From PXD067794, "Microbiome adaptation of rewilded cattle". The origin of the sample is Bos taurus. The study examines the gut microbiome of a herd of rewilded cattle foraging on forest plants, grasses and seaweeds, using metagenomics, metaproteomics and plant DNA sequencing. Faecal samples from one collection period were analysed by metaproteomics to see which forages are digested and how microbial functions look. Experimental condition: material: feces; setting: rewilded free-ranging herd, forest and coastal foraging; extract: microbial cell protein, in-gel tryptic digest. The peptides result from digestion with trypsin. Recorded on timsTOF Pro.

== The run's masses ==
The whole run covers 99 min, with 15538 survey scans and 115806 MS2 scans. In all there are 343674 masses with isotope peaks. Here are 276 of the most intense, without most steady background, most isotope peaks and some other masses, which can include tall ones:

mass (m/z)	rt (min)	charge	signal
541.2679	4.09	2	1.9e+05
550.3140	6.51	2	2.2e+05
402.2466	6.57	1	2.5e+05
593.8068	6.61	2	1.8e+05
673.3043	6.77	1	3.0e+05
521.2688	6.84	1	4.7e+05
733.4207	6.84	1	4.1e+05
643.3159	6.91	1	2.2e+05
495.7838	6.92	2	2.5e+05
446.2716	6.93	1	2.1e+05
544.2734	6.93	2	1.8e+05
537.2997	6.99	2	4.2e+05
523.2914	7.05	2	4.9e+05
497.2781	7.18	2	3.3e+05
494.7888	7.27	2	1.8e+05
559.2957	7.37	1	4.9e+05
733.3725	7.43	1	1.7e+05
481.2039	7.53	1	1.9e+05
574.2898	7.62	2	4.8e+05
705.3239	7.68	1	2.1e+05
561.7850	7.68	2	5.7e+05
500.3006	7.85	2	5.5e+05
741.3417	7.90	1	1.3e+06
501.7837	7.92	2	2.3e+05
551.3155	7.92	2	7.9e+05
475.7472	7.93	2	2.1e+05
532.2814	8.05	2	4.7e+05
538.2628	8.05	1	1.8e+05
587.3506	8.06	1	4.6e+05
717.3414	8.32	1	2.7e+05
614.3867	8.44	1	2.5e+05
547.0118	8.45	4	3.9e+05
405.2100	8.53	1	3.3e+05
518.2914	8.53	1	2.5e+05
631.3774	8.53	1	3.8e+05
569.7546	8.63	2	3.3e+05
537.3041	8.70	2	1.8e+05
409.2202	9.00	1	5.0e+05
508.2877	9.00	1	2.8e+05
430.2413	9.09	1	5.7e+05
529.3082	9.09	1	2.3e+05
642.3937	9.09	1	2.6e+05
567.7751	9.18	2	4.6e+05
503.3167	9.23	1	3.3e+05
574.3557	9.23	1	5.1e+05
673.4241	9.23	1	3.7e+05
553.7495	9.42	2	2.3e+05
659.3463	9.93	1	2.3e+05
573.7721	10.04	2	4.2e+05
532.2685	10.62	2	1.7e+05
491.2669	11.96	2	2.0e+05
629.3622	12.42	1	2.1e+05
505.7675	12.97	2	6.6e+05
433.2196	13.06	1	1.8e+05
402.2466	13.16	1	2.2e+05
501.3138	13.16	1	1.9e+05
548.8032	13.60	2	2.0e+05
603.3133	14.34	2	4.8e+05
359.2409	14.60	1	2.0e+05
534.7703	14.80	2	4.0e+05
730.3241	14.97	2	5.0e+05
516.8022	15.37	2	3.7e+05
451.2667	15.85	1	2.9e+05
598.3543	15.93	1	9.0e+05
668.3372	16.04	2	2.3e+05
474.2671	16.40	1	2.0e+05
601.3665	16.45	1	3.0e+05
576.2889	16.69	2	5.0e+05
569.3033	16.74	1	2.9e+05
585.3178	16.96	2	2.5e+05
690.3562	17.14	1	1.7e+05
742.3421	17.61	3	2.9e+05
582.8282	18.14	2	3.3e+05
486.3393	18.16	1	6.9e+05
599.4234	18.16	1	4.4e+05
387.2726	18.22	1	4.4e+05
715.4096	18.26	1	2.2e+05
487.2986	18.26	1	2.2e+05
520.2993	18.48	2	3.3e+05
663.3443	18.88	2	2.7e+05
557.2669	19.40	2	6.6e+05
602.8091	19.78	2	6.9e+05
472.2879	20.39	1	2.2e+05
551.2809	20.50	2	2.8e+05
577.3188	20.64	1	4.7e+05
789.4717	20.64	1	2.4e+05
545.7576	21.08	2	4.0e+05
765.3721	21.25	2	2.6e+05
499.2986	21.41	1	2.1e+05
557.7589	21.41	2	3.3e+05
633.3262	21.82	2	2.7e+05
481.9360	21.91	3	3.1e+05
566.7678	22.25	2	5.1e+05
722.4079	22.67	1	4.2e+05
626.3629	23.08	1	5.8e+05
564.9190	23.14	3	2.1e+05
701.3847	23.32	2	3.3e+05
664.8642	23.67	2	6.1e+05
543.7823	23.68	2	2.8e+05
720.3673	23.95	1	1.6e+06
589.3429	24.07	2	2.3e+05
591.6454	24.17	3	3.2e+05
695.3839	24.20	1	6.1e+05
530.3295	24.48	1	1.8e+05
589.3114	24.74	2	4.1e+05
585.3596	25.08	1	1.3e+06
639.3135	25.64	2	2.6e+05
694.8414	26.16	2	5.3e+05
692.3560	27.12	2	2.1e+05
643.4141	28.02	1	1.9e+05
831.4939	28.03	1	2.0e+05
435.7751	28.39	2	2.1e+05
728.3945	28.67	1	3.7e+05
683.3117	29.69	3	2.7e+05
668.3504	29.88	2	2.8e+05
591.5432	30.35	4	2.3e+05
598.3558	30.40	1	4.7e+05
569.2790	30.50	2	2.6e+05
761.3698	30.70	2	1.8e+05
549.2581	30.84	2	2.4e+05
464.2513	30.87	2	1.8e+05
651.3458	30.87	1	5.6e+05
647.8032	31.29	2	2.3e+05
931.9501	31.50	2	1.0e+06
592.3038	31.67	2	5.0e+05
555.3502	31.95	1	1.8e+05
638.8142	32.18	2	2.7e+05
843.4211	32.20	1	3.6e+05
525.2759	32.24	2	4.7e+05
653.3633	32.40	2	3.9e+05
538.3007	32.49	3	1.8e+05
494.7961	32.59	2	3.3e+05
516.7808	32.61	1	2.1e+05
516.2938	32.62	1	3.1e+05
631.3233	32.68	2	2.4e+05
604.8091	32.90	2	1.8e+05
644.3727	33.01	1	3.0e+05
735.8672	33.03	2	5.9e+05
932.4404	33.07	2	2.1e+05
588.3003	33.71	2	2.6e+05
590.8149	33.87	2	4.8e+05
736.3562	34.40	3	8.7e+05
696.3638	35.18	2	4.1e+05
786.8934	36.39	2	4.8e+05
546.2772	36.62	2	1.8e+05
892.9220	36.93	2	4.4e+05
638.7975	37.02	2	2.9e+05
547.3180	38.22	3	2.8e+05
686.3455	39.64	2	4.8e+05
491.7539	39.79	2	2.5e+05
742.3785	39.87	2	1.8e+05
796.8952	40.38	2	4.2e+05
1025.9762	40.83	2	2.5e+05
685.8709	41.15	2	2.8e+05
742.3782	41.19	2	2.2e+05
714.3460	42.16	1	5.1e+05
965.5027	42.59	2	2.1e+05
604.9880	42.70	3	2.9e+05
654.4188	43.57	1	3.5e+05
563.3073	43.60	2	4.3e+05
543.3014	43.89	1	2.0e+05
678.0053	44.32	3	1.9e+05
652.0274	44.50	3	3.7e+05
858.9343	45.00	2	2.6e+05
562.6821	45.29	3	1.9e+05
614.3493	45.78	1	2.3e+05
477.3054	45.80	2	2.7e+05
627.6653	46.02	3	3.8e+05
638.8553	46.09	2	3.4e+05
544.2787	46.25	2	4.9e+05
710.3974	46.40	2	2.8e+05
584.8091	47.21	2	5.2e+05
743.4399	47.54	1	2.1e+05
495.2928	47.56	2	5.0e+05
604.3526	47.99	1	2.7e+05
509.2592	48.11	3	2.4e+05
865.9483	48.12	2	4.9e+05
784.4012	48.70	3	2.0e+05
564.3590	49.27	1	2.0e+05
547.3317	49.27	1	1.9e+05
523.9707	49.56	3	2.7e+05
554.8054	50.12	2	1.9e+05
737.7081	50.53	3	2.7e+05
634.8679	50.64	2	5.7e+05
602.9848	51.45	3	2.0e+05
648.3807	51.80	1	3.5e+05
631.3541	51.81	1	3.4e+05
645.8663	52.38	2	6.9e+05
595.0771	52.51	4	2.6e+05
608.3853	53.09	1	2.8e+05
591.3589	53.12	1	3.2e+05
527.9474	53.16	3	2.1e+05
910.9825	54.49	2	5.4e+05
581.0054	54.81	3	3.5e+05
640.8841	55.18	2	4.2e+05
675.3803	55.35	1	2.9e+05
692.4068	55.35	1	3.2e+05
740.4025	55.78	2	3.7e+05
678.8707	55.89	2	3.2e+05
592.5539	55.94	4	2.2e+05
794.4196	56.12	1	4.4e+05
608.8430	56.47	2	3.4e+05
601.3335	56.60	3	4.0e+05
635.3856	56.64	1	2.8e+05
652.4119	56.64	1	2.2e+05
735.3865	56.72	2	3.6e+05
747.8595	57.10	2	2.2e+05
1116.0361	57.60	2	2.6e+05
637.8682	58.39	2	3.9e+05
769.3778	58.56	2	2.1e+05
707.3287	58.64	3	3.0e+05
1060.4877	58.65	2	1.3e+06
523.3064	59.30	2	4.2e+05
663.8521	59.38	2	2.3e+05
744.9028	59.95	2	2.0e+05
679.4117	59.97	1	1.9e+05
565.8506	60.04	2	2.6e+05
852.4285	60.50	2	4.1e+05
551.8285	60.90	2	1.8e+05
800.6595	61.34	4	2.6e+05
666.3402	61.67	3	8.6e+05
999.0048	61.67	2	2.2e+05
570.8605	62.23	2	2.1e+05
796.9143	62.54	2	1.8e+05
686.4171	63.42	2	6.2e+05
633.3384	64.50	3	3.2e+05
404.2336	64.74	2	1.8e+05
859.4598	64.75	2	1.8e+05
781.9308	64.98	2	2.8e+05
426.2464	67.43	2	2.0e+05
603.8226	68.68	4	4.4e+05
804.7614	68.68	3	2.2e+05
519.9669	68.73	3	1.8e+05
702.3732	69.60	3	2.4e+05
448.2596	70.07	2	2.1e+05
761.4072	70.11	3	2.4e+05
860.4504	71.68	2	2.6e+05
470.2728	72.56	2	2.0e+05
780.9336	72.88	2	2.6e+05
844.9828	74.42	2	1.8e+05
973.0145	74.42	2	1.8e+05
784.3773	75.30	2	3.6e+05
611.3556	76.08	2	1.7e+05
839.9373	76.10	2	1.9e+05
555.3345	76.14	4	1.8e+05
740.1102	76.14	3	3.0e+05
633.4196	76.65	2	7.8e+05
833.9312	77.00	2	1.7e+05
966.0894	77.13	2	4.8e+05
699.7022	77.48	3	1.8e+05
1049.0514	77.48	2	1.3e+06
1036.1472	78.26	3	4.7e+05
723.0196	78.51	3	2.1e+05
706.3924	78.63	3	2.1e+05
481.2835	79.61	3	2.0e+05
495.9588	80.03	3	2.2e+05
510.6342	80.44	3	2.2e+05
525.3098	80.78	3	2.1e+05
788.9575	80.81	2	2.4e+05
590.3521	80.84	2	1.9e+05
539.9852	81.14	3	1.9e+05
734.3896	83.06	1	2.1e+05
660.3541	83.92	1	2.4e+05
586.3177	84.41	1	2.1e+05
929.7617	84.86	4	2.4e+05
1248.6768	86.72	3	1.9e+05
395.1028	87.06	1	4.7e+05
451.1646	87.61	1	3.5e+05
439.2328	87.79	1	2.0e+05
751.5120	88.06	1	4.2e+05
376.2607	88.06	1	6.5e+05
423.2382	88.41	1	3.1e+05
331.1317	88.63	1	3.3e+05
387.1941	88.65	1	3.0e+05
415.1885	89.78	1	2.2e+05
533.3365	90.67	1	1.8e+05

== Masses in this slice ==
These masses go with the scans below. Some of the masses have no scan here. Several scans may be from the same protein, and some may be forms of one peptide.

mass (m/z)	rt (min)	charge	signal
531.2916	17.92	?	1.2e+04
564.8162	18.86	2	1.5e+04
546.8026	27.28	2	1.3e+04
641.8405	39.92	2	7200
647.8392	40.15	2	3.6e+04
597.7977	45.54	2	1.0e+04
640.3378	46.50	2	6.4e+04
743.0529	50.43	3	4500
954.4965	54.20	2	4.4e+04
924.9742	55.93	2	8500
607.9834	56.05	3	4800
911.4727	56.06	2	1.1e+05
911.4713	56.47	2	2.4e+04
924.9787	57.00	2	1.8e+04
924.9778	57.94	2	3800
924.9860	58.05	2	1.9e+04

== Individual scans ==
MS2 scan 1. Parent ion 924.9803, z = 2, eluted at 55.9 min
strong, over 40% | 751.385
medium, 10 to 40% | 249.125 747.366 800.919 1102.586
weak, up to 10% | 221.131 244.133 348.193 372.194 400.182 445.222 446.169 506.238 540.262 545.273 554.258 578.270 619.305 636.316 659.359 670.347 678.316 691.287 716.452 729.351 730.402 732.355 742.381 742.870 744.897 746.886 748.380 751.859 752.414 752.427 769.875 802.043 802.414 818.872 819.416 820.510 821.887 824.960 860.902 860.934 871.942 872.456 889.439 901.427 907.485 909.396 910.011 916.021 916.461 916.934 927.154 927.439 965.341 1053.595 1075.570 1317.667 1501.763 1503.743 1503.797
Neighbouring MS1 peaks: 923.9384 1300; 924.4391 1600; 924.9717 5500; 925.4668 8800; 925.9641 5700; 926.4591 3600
First choice: TFVPSSQPGQFTLGNIK[Formyl]
Reliability: 0.30
Other possibilities: TFVPSSQPGQFT[Formyl]LGNIK, probability 0.10
Labelled peaks for the first candidate: 221.13 [a2]; 249.13 [b2]; 348.19 [b3]; 400.18 [internal PSSQ]; 554.26 [internal PSSQPG]; 619.31 [b6]; 729.35 [b7-H2O]; 742.38 [y14-H2O(2+)]; 742.87 [y14-NH3(2+)]; 747.37 [b7]; 751.39 [y14(2+)]; 800.92 [y15(2+)]; 901.43 [b9]; 916.46 [precursor-NH3(2+)]; 1102.59 [y10]; 1317.67 [y12]; 1501.76 [y14]

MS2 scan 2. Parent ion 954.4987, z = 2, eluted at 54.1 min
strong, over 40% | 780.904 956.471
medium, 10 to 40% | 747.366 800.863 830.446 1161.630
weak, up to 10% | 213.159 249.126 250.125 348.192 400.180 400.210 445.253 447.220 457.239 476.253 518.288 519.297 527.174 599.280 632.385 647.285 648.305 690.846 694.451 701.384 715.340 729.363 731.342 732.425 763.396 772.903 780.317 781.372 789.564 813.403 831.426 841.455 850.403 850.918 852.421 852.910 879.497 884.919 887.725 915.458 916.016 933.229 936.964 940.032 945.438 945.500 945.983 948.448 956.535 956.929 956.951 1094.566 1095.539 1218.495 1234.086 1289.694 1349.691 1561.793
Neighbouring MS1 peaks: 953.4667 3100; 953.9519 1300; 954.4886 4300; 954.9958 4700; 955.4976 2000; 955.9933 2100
First choice: TFVPSSQPGQFTLGNIKS
Reliability: 0.99
Labelled peaks: 249.13 [b2]; 348.19 [b3]; 445.25 [b4]; 518.29 [y5]; 729.36 [b7-H2O]; 732.43 [y7]; 747.37 [b7]; 780.90 [y15(2+)]; 830.45 [y16(2+)]; 879.50 [y8]; 945.50 [precursor-H2O(2+)]; 945.98 [precursor-NH3(2+)]; 1161.63 [y11]; 1289.69 [y12]; 1561.79 [b15]

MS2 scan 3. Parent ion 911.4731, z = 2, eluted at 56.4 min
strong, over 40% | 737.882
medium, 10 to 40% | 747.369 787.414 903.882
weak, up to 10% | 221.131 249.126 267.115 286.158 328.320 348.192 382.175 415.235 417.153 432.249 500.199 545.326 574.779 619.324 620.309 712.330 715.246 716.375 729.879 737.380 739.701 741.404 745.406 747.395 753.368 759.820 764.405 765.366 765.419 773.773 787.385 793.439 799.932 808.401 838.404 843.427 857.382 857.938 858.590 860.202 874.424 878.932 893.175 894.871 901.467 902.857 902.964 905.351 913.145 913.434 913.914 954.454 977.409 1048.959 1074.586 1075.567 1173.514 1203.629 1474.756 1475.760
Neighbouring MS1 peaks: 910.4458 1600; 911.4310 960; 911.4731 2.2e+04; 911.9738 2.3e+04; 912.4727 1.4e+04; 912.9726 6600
Compared with scan 2, this peptide measures about 86.05 Da lighter. Shared peaks include that scan's b2, b3 and b7. Shifted by that mass, divided by the ion's charge: that scan's y8 to 793.44 (y7 here), y11 to 1075.57 (y10 here), y12 to 1203.63 (y11 here), y15(2+) to 737.88 (y14(2+) here), y16(2+) to 787.41 (y15(2+) here).
First choice: TFVPSSQPGQFTLGN[Deamidated]IK
Reliability: 0.55
Labelled peaks: 221.13 [a2]; 249.13 [b2]; 348.19 [b3]; 432.25 [y4]; 545.33 [y5]; 737.88 [y14(2+)]; 747.37 [b7]; 787.41 [y15(2+)]; 793.44 [y7]; 902.96 [precursor-NH3(2+)]; 1075.57 [y10]; 1203.63 [y11]; 1474.76 [y14]; 1475.76 [y14 13C]

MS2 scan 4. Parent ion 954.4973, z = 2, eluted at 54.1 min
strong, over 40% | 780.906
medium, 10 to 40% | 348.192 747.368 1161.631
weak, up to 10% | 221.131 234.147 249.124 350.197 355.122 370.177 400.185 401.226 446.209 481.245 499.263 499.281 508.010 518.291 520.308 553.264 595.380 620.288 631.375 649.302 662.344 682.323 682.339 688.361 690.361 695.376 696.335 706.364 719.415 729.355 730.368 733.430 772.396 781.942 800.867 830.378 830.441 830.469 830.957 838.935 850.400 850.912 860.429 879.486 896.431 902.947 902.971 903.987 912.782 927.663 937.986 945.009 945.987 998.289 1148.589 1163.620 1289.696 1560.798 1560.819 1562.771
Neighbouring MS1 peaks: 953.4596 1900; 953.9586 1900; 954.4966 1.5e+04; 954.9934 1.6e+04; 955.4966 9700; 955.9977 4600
The same precursor as scan 2 and at about the same time. Shared peaks include that scan's b3, b7, y5, y8, y11, y12, y15(2+) and y16(2+).
First choice: TFVPSSQPGQFTLGNIKS
Reliability: 0.99
Labelled peaks: 221.13 [a2]; 234.15 [y2]; 249.12 [b2]; 348.19 [b3]; 400.19 [internal PSSQ]; 518.29 [y5]; 631.38 [y6]; 729.36 [b7-H2O]; 747.37 [b7]; 772.40 [y15-NH3(2+)]; 780.91 [y15(2+)]; 830.44 [y16(2+)]; 879.49 [y8]; 903.99 [y17(2+)]; 945.99 [precursor-NH3(2+)]; 1161.63 [y11]; 1289.70 [y12]; 1560.80 [y15]

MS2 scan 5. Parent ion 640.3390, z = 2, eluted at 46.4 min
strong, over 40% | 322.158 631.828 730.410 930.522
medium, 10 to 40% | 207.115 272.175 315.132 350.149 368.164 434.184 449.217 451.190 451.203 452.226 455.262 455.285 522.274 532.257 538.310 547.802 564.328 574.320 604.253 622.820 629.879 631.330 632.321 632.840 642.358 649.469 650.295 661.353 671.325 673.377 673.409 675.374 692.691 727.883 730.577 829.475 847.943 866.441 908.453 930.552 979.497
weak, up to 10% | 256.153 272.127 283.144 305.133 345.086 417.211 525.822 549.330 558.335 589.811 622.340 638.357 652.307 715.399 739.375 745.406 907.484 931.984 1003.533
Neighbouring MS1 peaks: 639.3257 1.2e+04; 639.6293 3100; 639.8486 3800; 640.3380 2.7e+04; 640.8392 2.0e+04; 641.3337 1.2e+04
First choice: WYTVGVAGN[Deamidated]AIK
Reliability: 0.70
Labelled peaks: 322.16 [a2]; 350.15 [b2]; 451.20 [b3]; 532.26 [b4-H2O]; 574.32 [y6]; 631.33 [precursor-H2O(2+)]; 631.83 [precursor-NH3(2+)]; 673.38 [y7]; 730.41 [y8]; 829.48 [y9]; 930.52 [y10]

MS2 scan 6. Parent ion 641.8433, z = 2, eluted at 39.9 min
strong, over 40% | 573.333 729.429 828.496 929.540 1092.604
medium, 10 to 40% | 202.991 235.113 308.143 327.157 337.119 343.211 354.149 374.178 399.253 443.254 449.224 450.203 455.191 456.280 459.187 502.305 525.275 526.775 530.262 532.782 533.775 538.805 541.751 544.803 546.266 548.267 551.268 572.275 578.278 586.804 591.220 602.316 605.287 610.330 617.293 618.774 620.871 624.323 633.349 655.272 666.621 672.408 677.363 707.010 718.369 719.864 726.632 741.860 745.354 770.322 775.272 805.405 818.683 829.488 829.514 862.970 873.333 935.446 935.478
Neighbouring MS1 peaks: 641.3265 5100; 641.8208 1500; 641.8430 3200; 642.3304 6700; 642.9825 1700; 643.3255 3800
First choice: W[Trp->Kynurenin]YTVGVAGNAIK
Reliability: 0.90
Labelled peaks: 354.15 [b2]; 455.19 [b3]; 502.31 [y5]; 573.33 [y6]; 672.41 [y7]; 729.43 [y8]; 828.50 [y9]; 929.54 [y10]; 1092.60 [y11]

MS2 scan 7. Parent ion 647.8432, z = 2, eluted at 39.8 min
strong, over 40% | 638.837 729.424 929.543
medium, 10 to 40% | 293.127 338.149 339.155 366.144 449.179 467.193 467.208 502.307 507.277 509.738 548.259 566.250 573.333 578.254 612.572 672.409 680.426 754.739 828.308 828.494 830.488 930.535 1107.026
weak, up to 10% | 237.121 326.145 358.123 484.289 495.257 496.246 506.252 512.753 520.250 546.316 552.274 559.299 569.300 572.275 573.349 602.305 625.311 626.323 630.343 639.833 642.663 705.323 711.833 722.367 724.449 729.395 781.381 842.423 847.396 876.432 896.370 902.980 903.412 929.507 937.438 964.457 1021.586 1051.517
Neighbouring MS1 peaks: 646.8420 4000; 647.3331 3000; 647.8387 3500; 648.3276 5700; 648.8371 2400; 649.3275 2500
Against scan 6, this peptide measures about 12.00 Da heavier. Shared peaks include scan 6's y5, y6, y7, y8, y9 and y10. Moved by the same mass: that scan's b2 to 366.14, b3 to 467.19.
First choice: W[Oxidation]YTVGVAGNAIK
Reliability: 0.75
Labelled peaks: 338.15 [a2]; 366.14 [b2]; 449.18 [b3-H2O]; 467.19 [b3]; 502.31 [y5]; 548.26 [b4-H2O]; 566.25 [b4]; 573.33 [y6]; 638.84 [precursor-H2O(2+)]; 672.41 [y7]; 729.42 [y8]; 828.49 [y9]; 929.54 [y10]; 964.46 [b9]

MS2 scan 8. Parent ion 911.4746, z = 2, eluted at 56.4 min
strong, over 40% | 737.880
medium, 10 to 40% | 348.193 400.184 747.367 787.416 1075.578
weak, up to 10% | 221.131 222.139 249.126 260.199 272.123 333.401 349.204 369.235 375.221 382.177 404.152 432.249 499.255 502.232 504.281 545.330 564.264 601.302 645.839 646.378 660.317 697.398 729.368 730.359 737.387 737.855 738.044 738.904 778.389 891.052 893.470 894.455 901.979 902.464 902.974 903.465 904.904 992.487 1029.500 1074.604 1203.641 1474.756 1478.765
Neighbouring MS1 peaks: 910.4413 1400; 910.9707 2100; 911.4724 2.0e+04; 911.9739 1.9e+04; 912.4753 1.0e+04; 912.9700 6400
Compared with scan 4, the neutral mass is about 86.05 Da lighter. Shared peaks include that scan's b2, b3 and b7. Moved by the same mass: that scan's y5 to 432.25 (y4 here), y6 to 545.33 (y5 here), y11 to 1075.58 (y10 here), y12 to 1203.64 (y11 here), y15 to 1474.76 (y14 here).
First choice: TFVPSSQPGQFTLGN[Deamidated]IK
Reliability: 0.99
Labelled peaks: 221.13 [a2]; 249.13 [b2]; 260.20 [y2]; 272.12 [internal PSS]; 348.19 [b3]; 375.22 [y3]; 400.18 [internal PSSQ]; 432.25 [y4]; 545.33 [y5]; 601.30 [b6-H2O]; 645.84 [y12(2+)]; 646.38 [y6]; 737.88 [y14(2+)]; 747.37 [b7]; 787.42 [y15(2+)]; 902.46 [precursor-H2O(2+)]; 902.97 [precursor-H2O(2+) 13C]; 1029.50 [b10]; 1075.58 [y10]; 1203.64 [y11]; 1474.76 [y14]

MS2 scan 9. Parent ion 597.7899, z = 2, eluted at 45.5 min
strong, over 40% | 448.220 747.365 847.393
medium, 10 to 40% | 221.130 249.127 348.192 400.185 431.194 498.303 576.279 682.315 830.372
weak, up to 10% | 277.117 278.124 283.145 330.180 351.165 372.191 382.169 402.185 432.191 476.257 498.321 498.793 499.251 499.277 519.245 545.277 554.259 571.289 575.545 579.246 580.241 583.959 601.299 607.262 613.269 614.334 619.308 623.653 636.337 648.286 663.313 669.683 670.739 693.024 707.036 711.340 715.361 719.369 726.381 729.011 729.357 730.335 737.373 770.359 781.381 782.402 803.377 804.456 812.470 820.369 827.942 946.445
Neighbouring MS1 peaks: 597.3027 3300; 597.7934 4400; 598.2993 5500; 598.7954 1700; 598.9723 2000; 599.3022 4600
Compared with scan 4, the neutral mass is about 713.41 Da lighter. Shared peaks include that scan's b2, b3 and b7. Moved by the same mass: scan 4's y11 to 448.22 (y4 here), y12 to 576.28 (y5 here), y15 to 847.39 (y8 here).
First choice: TFVPSSQPGQF
Reliability: 0.99
Labelled peaks: 221.13 [a2]; 249.13 [b2]; 277.12 [y2-NH3]; 330.18 [b3-H2O]; 348.19 [b3]; 351.17 [y3]; 400.19 [internal PSSQ]; 431.19 [y4-NH3]; 448.22 [y4]; 554.26 [internal PSSQPG]; 576.28 [y5]; 601.30 [b6-H2O]; 619.31 [b6]; 663.31 [y6]; 719.37 [a7]; 729.36 [b7-H2O]; 730.34 [b7-NH3]; 747.37 [b7]; 830.37 [y8-NH3]; 847.39 [y8]; 946.45 [y9]

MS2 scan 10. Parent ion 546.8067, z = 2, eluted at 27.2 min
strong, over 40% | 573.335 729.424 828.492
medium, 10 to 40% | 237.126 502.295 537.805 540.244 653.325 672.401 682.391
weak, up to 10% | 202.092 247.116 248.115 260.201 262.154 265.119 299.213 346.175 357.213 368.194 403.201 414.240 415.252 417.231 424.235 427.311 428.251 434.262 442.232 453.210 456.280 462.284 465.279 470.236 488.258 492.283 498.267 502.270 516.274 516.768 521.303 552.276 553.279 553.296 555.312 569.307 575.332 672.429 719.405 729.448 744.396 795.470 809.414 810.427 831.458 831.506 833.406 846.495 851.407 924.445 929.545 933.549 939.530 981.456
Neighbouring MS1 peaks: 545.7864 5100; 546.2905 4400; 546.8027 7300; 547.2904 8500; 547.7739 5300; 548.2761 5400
Compared with scan 6, this peptide measures about 190.07 Da lighter. The peaks in common include scan 6's y5, y6, y7, y8, y9 and y10. Shifted by that mass: scan 6's b3 to 265.12 (b2 here).
First choice: YTVGVAGNAIK
Reliability: 0.99
Labelled peaks: 237.13 [a2]; 260.20 [y2]; 265.12 [b2]; 346.18 [b3-H2O]; 357.21 [internal TVGV]; 403.20 [b4-H2O]; 428.25 [y4-NH3]; 465.28 [y10(2+)]; 502.27 [b5-H2O]; 502.30 [y5]; 537.81 [precursor-H2O(2+)]; 573.34 [y6]; 672.40 [y7]; 729.42 [y8]; 828.49 [y9]; 833.41 [b9]; 929.55 [y10]

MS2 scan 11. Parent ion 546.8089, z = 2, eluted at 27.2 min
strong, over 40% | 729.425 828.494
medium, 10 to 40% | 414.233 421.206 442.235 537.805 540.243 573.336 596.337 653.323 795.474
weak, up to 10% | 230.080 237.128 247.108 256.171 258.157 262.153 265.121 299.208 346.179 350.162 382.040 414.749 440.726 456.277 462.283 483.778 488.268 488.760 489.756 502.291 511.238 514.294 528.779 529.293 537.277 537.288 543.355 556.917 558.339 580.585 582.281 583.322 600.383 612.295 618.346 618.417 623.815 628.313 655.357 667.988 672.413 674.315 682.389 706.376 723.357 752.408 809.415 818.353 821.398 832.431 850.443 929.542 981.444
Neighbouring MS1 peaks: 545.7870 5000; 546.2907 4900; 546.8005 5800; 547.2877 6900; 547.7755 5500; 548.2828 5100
The same precursor as scan 10 and at about the same time. Shared peaks include scan 10's b2, y5, y6, y7, y8, y9 and y10.
First choice: YTVGVAGNAIK
Reliability: 0.99
Labelled peaks: 237.13 [a2]; 247.11 [b2-H2O]; 265.12 [b2]; 346.18 [b3-H2O]; 414.75 [y9(2+)]; 421.21 [b4]; 456.28 [y10-H2O(2+)]; 502.29 [y5]; 537.81 [precursor-H2O(2+)]; 573.34 [y6]; 672.41 [y7]; 729.43 [y8]; 828.49 [y9]; 929.54 [y10]

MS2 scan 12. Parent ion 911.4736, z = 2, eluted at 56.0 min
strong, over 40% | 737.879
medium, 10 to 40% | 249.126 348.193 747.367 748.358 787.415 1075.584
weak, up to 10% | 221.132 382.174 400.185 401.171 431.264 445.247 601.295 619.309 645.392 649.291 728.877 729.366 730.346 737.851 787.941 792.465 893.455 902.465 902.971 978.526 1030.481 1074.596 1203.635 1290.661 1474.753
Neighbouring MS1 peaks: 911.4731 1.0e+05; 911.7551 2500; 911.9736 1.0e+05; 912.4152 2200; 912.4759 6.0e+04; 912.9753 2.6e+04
Same precursor as scan 8 and at about the same time. A modification may sit on another residue here, which would move the fragments between the two sites. The peaks in common include that scan's b2, b3, b7, y10, y11, y14, y14(2+) and y15(2+).
First choice: TFVPSSQPGQ[Deamidated]FTLGNIK
Reliability: 0.95
Labelled peaks: 221.13 [a2]; 249.13 [b2]; 348.19 [b3]; 400.19 [internal PSSQ]; 431.26 [y4]; 445.25 [b4]; 601.30 [b6-H2O]; 619.31 [b6]; 645.39 [y6]; 728.88 [y14-H2O(2+)]; 729.37 [b7-H2O]; 730.35 [b7-NH3]; 737.88 [y14(2+)]; 747.37 [b7]; 787.42 [y15(2+)]; 792.47 [y7]; 902.47 [precursor-H2O(2+)]; 902.97 [precursor-NH3(2+)]; 978.53 [y9]; 1030.48 [b10]; 1075.58 [y10]; 1203.64 [y11]; 1290.66 [y12]; 1474.75 [y14]

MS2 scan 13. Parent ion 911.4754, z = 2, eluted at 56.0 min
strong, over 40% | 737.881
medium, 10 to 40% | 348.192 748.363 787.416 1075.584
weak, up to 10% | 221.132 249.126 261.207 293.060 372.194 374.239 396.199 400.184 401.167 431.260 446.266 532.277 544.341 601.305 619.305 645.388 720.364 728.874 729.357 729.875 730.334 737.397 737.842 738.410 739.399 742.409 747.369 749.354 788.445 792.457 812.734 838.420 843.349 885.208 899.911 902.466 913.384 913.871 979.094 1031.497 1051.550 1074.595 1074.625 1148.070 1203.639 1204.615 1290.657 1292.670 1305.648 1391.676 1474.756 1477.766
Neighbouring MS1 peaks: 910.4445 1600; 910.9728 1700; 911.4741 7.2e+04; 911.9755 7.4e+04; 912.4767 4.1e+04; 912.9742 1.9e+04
Same precursor as scan 8 and at about the same time. A modification may sit on another residue here, which would move the fragments between the two sites. The peaks in common include that scan's b2, b3, b7, y10, y11, y14, y14(2+) and y15(2+).
First choice: TFVPSSQPGQ[Deamidated]FTLGNIK
Reliability: 0.95
Labelled peaks: 221.13 [a2]; 249.13 [b2]; 348.19 [b3]; 374.24 [y3]; 400.18 [internal PSSQ]; 431.26 [y4]; 532.28 [b5]; 544.34 [y5]; 601.31 [b6-H2O]; 619.31 [b6]; 645.39 [y6]; 728.87 [y14-H2O(2+)]; 729.36 [b7-H2O]; 730.33 [b7-NH3]; 737.88 [y14(2+)]; 747.37 [b7]; 787.42 [y15(2+)]; 792.46 [y7]; 902.47 [precursor-H2O(2+)]; 1075.58 [y10]; 1203.64 [y11]; 1290.66 [y12]; 1391.68 [b13]; 1474.76 [y14]

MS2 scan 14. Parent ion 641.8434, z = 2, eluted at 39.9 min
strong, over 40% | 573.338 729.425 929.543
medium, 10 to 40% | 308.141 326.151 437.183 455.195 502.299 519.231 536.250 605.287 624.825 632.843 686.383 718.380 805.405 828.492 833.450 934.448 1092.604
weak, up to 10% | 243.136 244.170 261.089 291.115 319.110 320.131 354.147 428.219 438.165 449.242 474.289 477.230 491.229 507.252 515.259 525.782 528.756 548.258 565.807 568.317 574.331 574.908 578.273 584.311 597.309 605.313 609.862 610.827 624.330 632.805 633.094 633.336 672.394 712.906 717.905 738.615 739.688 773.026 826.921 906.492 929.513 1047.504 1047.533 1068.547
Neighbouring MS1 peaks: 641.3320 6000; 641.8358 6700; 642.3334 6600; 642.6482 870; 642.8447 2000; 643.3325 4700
Same precursor as scan 6 and at about the same time. The peaks in common include scan 6's b3, y5, y6, y7, y8, y9, y10 and y11.
First choice: W[Trp->Kynurenin]YTVGVAGNAIK
Reliability: 0.90
Labelled peaks: 326.15 [a2]; 354.15 [b2]; 437.18 [b3-H2O]; 455.20 [b3]; 502.30 [y5]; 536.25 [b4-H2O]; 573.34 [y6]; 632.84 [precursor-H2O(2+)]; 633.34 [precursor-NH3(2+)]; 672.39 [y7]; 729.43 [y8]; 828.49 [y9]; 929.54 [y10]; 934.45 [b9-H2O]; 1092.60 [y11]

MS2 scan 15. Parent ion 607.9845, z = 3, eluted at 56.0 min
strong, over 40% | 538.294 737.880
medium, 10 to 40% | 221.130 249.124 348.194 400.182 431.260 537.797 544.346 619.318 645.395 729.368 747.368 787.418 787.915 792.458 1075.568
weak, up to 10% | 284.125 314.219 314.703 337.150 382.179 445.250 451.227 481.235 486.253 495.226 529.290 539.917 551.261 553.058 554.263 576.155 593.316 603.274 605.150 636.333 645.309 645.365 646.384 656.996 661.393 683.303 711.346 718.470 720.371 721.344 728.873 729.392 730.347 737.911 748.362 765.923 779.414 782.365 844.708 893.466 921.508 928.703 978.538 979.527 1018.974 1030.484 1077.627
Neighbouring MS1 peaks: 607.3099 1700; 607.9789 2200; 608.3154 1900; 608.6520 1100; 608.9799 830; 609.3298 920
The same neutral mass as scan 12, at another charge and at about the same time. Shared peaks include scan 12's b10, y4, y6, y7, y9, y10, y14(2+) and y15(2+).
First choice: TFVPSSQPGQ[Deamidated]FTLGNIK
Reliability: 0.99
Labelled peaks: 221.13 [a2]; 249.12 [b2]; 284.13 [internal PGQ[Deamidated]]; 348.19 [b3]; 400.18 [internal PSSQ]; 431.26 [y4]; 445.25 [b4]; 529.29 [y10-H2O(2+)]; 538.29 [y10(2+)]; 544.35 [y5]; 554.26 [internal PSSQPG]; 593.32 [y11-H2O(2+)]; 619.32 [b6]; 645.40 [y6]; 728.87 [y14-H2O(2+)]; 729.37 [b7-H2O]; 730.35 [b7-NH3]; 737.88 [y14(2+)]; 747.37 [b7]; 787.42 [y15(2+)]; 787.92 [y15(2+) 13C]; 792.46 [y7]; 921.51 [y8]; 978.54 [y9]; 1030.48 [b10]; 1075.57 [y10]

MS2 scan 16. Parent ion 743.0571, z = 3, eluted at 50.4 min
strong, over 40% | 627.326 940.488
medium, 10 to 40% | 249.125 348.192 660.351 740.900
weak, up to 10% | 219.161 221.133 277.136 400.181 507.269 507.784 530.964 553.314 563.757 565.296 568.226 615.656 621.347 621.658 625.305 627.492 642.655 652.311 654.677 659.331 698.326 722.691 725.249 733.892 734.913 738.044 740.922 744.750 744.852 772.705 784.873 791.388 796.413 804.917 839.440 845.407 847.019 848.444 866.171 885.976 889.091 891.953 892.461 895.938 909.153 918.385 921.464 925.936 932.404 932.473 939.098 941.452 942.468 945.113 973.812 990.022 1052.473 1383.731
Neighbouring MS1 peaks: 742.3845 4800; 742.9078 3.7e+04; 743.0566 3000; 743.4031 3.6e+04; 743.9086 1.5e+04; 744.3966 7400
Relative to scan 2, this peptide measures about 319.17 Da heavier. Recurring here: scan 2's b2 and b3. Shifted by that mass, divided by the ion's charge: scan 2's y15(2+) to 940.49 (y17(2+) here), y16(2+) to 990.02 (y18(2+) here).
First choice: TFVPSSQPGQFTLGNIKSYR
Reliability: 0.90
Labelled peaks: 249.13 [b2]; 348.19 [b3]; 400.18 [internal PSSQ]; 553.31 [y4]; 627.33 [y17(3+)]; 660.35 [y18(3+)]; 740.90 [y13(2+)]; 796.41 [y14-NH3(2+)]; 804.92 [y14(2+)]; 839.44 [y15-H2O(2+)]; 848.44 [y15(2+)]; 891.95 [y16(2+)]; 892.46 [y16(2+) 13C]; 940.49 [y17(2+)]; 990.02 [y18(2+)]; 1383.73 [y12]

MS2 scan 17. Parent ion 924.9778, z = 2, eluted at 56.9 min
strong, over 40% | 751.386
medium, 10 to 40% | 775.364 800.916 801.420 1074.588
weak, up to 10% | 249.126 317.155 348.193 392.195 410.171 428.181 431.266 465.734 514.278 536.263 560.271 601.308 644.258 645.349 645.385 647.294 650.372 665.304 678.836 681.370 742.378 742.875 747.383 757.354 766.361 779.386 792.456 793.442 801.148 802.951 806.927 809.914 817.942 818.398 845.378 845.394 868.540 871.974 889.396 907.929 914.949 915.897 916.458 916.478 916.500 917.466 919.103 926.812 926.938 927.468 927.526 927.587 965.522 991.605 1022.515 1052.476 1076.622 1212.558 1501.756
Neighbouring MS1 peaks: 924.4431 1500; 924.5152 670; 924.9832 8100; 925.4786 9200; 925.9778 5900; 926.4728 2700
Relative to scan 13, this peptide measures about 27.00 Da heavier. Recurring here: scan 13's b2, b3, y4, y6 and y7. Shifted by that mass, divided by the ion's charge: that scan's y14 to 1501.76, y14(2+) to 751.39, y15(2+) to 800.92.
First choice: TFVPS[Formyl]SQPGQFTLGNIK
Reliability: 0.85
Labelled peaks: 249.13 [b2]; 348.19 [b3]; 431.27 [y4]; 560.27 [b5]; 645.35 [y12(2+)]; 645.39 [y6]; 647.29 [b6]; 742.38 [y14-H2O(2+)]; 742.88 [y14-NH3(2+)]; 751.39 [y14(2+)]; 757.35 [b7-H2O]; 775.36 [b7]; 792.46 [y7]; 800.92 [y15(2+)]; 801.42 [y15(2+) 13C]; 916.46 [precursor-NH3(2+)]; 1074.59 [y10]; 1501.76 [y14]

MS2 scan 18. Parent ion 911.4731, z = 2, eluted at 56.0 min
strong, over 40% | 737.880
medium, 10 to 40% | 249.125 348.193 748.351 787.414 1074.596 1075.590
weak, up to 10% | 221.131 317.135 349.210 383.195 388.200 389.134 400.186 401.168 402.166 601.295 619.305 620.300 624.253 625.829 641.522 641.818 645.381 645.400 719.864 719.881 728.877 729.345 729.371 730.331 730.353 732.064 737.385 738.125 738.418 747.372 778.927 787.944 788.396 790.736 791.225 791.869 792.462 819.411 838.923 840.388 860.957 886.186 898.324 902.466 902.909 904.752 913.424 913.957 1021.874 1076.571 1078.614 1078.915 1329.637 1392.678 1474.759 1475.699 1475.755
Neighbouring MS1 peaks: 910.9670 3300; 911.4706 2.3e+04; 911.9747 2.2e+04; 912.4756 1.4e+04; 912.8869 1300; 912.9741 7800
Same neutral mass as scan 15, in a different charge state and at about the same time. Recurring here: that scan's b3, b6, b7, y6, y7, y10, y14(2+) and y15(2+).
First choice: TFVPSSQPGQ[Deamidated]FTLGNIK
Reliability: 0.55
Other possibilities: TFVPSSQ[Deamidated]PGQFTLGNIK, probability 0.30
Labelled peaks for the first candidate: 221.13 [a2]; 249.13 [b2]; 348.19 [b3]; 400.19 [internal PSSQ]; 601.30 [b6-H2O]; 619.31 [b6]; 645.40 [y6]; 728.88 [y14-H2O(2+)]; 729.35 [b7-H2O]; 729.37 [y14-NH3(2+)]; 730.33 [b7-NH3]; 737.88 [y14(2+)]; 747.37 [b7]; 787.41 [y15(2+)]; 792.46 [y7]; 860.96 [y16(2+)]; 902.47 [precursor-H2O(2+)]; 1075.59 [y10]; 1474.76 [y14]; 1475.76 [y14 13C]

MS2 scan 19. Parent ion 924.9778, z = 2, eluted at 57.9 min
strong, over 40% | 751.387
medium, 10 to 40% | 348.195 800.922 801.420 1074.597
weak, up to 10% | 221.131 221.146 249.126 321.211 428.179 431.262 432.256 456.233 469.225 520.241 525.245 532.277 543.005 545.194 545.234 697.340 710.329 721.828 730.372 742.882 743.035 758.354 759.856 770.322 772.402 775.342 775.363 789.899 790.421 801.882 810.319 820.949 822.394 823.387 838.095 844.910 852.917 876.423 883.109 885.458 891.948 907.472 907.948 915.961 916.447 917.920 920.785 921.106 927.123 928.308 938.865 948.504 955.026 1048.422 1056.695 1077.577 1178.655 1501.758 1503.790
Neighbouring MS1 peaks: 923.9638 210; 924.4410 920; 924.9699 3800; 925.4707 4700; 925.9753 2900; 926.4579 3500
First choice: TFVPSS[Formyl]QPGQFTLGNIK
Reliability: 0.35
Labelled peaks: 221.13 [a2]; 249.13 [b2]; 348.20 [b3]; 428.18 [internal PSS[Formyl]Q]; 431.26 [y4]; 532.28 [b5]; 742.88 [y14-NH3(2+)]; 751.39 [y14(2+)]; 775.36 [b7]; 800.92 [y15(2+)]; 801.42 [y15(2+) 13C]; 1074.60 [y10]; 1501.76 [y14]

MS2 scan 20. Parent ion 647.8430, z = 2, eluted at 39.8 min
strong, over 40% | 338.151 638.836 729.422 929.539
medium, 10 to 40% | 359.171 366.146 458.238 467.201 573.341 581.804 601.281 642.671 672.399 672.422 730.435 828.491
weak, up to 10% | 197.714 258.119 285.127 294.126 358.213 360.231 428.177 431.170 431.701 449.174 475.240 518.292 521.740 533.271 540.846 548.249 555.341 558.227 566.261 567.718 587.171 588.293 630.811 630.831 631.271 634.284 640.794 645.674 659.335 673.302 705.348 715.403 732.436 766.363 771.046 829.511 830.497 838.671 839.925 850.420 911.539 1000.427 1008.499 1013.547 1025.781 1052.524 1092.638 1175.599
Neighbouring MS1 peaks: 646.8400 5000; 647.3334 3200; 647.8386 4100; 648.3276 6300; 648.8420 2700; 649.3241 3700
Against scan 14, this peptide measures about 12.00 Da heavier. Recurring here: scan 14's y6, y7, y8, y9 and y10. Moved by the same mass: that scan's b2 to 366.15, b3 to 467.20.
First choice: W[Oxidation]YTVGVAGNAIK
Reliability: 0.75
Labelled peaks: 338.15 [a2]; 366.15 [b2]; 449.17 [b3-H2O]; 467.20 [b3]; 548.25 [b4-H2O]; 566.26 [b4]; 573.34 [y6]; 638.84 [precursor-H2O(2+)]; 672.40 [y7]; 729.42 [y8]; 828.49 [y9]; 850.42 [b8]; 911.54 [y10-H2O]; 929.54 [y10]

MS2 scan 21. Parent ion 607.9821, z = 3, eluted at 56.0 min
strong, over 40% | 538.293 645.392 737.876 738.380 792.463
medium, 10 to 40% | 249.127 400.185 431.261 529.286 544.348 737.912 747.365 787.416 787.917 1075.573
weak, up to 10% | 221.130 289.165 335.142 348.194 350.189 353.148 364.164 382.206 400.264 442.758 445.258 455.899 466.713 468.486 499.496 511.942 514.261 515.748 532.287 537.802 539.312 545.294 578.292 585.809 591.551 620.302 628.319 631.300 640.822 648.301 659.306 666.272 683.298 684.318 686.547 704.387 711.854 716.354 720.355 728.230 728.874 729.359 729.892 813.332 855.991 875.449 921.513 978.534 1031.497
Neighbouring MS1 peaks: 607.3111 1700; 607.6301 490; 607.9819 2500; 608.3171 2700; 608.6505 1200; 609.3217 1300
Same precursor as scan 15 and at about the same time. The peaks in common include scan 15's y6, y7, y8, y9, y10, y10(2+), y14(2+) and y15(2+).
First choice: TFVPSSQPGQ[Deamidated]FTLGNIK
Reliability: 0.98
Labelled peaks: 221.13 [a2]; 249.13 [b2]; 348.19 [b3]; 400.19 [internal PSSQ]; 431.26 [y4]; 514.26 [b5-H2O]; 529.29 [y10-H2O(2+)]; 538.29 [y10(2+)]; 544.35 [y5]; 645.39 [y6]; 728.87 [y14-H2O(2+)]; 729.36 [b7-H2O]; 737.88 [y14(2+)]; 738.38 [y14(2+) 13C]; 747.37 [b7]; 787.42 [y15(2+)]; 787.92 [y15(2+) 13C]; 792.46 [y7]; 921.51 [y8]; 978.53 [y9]; 1075.57 [y10]

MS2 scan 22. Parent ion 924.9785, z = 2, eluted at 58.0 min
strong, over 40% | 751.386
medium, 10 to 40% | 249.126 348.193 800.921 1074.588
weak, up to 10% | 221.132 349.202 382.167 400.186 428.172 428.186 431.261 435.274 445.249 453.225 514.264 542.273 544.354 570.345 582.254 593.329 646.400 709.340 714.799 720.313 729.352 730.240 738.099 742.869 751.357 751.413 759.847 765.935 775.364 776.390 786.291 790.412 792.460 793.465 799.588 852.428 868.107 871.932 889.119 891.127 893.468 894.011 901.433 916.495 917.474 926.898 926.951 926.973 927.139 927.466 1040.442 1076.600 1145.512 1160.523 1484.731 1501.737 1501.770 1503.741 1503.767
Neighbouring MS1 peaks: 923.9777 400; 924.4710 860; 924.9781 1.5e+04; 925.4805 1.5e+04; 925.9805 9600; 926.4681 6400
First choice: TFVPSS[Formyl]QPGQFTLGNIK
Reliability: 0.25
Other possibilities: TFVPS[Formyl]SQPGQFTLGNIK, probability 0.10
Labelled peaks for the first candidate: 221.13 [a2]; 249.13 [b2]; 348.19 [b3]; 431.26 [y4]; 445.25 [b4]; 514.26 [b5-H2O]; 544.35 [y5]; 582.25 [internal PSS[Formyl]QPG]; 742.87 [y14-NH3(2+)]; 751.39 [y14(2+)]; 775.36 [b7]; 792.46 [y7]; 800.92 [y15(2+)]; 1074.59 [y10]; 1484.73 [y14-NH3]; 1501.77 [y14]

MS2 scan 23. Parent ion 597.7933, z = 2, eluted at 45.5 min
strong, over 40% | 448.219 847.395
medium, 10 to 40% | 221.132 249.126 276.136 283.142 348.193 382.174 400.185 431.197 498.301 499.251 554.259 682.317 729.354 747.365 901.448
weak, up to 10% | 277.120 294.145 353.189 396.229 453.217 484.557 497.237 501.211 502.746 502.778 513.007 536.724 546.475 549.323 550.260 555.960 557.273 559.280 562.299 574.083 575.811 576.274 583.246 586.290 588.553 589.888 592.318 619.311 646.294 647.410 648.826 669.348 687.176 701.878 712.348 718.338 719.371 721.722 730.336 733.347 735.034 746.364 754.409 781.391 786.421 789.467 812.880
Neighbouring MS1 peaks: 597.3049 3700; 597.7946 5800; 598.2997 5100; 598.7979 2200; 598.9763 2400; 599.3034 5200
Same precursor as scan 9 and at about the same time. Recurring here: that scan's b2, b3, b6, b7, y4, y5 and y8.
First choice: TFVPSSQPGQF
Reliability: 0.99
Labelled peaks: 221.13 [a2]; 249.13 [b2]; 276.14 [y2-H2O]; 277.12 [y2-NH3]; 283.14 [internal QPG]; 294.15 [y2]; 348.19 [b3]; 400.19 [internal PSSQ]; 431.20 [y4-NH3]; 448.22 [y4]; 497.24 [internal PSSQP]; 554.26 [internal PSSQPG]; 576.27 [y5]; 619.31 [b6]; 646.29 [y6-NH3]; 719.37 [a7]; 729.35 [b7-H2O]; 730.34 [b7-NH3]; 747.37 [b7]; 847.40 [y8]; 901.45 [b9]

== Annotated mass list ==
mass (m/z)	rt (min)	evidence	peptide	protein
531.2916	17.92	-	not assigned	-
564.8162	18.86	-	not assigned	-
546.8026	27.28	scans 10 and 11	YTVGVAGNAIK	LCN2
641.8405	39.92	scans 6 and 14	W[Trp->Kynurenin]YTVGVAGNAIK	LCN2
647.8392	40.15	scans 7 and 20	W[Oxidation]YTVGVAGNAIK (uncertain)	LCN2, if the peptide is right
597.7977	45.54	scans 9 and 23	TFVPSSQPGQF	LCN2
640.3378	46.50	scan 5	WYTVGVAGN[Deamidated]AIK (uncertain)	LCN2, if the peptide is right
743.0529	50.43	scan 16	TFVPSSQPGQFTLGNIKSYR	LCN2
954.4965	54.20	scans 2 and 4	TFVPSSQPGQFTLGNIKS	LCN2
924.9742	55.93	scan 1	TFVPSSQPGQFTLGNIK[Formyl] (only a guess)	LCN2, if the peptide is right
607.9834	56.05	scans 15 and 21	TFVPSSQPGQ[Deamidated]FTLGNIK	LCN2
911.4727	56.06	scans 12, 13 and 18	TFVPSSQPGQ[Deamidated]FTLGNIK	LCN2
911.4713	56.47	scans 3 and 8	TFVPSSQPGQFTLGN[Deamidated]IK	LCN2
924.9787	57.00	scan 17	TFVPS[Formyl]SQPGQFTLGNIK	LCN2
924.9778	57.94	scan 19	TFVPSS[Formyl]QPGQFTLGNIK (only a guess)	LCN2, if the peptide is right
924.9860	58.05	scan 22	TFVPSS[Formyl]QPGQFTLGNIK (only a guess)	LCN2, if the peptide is right

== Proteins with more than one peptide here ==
- Scans 2, 4, 6, 8, 9, 10, 11, 12, 13, 14, 15, 16, 17, 18, 21 and 23: 6 peptides of Lipocalin 2 (LCN2, E1B6Z6). These scans cover residues 68-79 and 119-138 of its 216 residues. Scans 1, 3, 5, 7, 19, 20 and 22 may belong here too.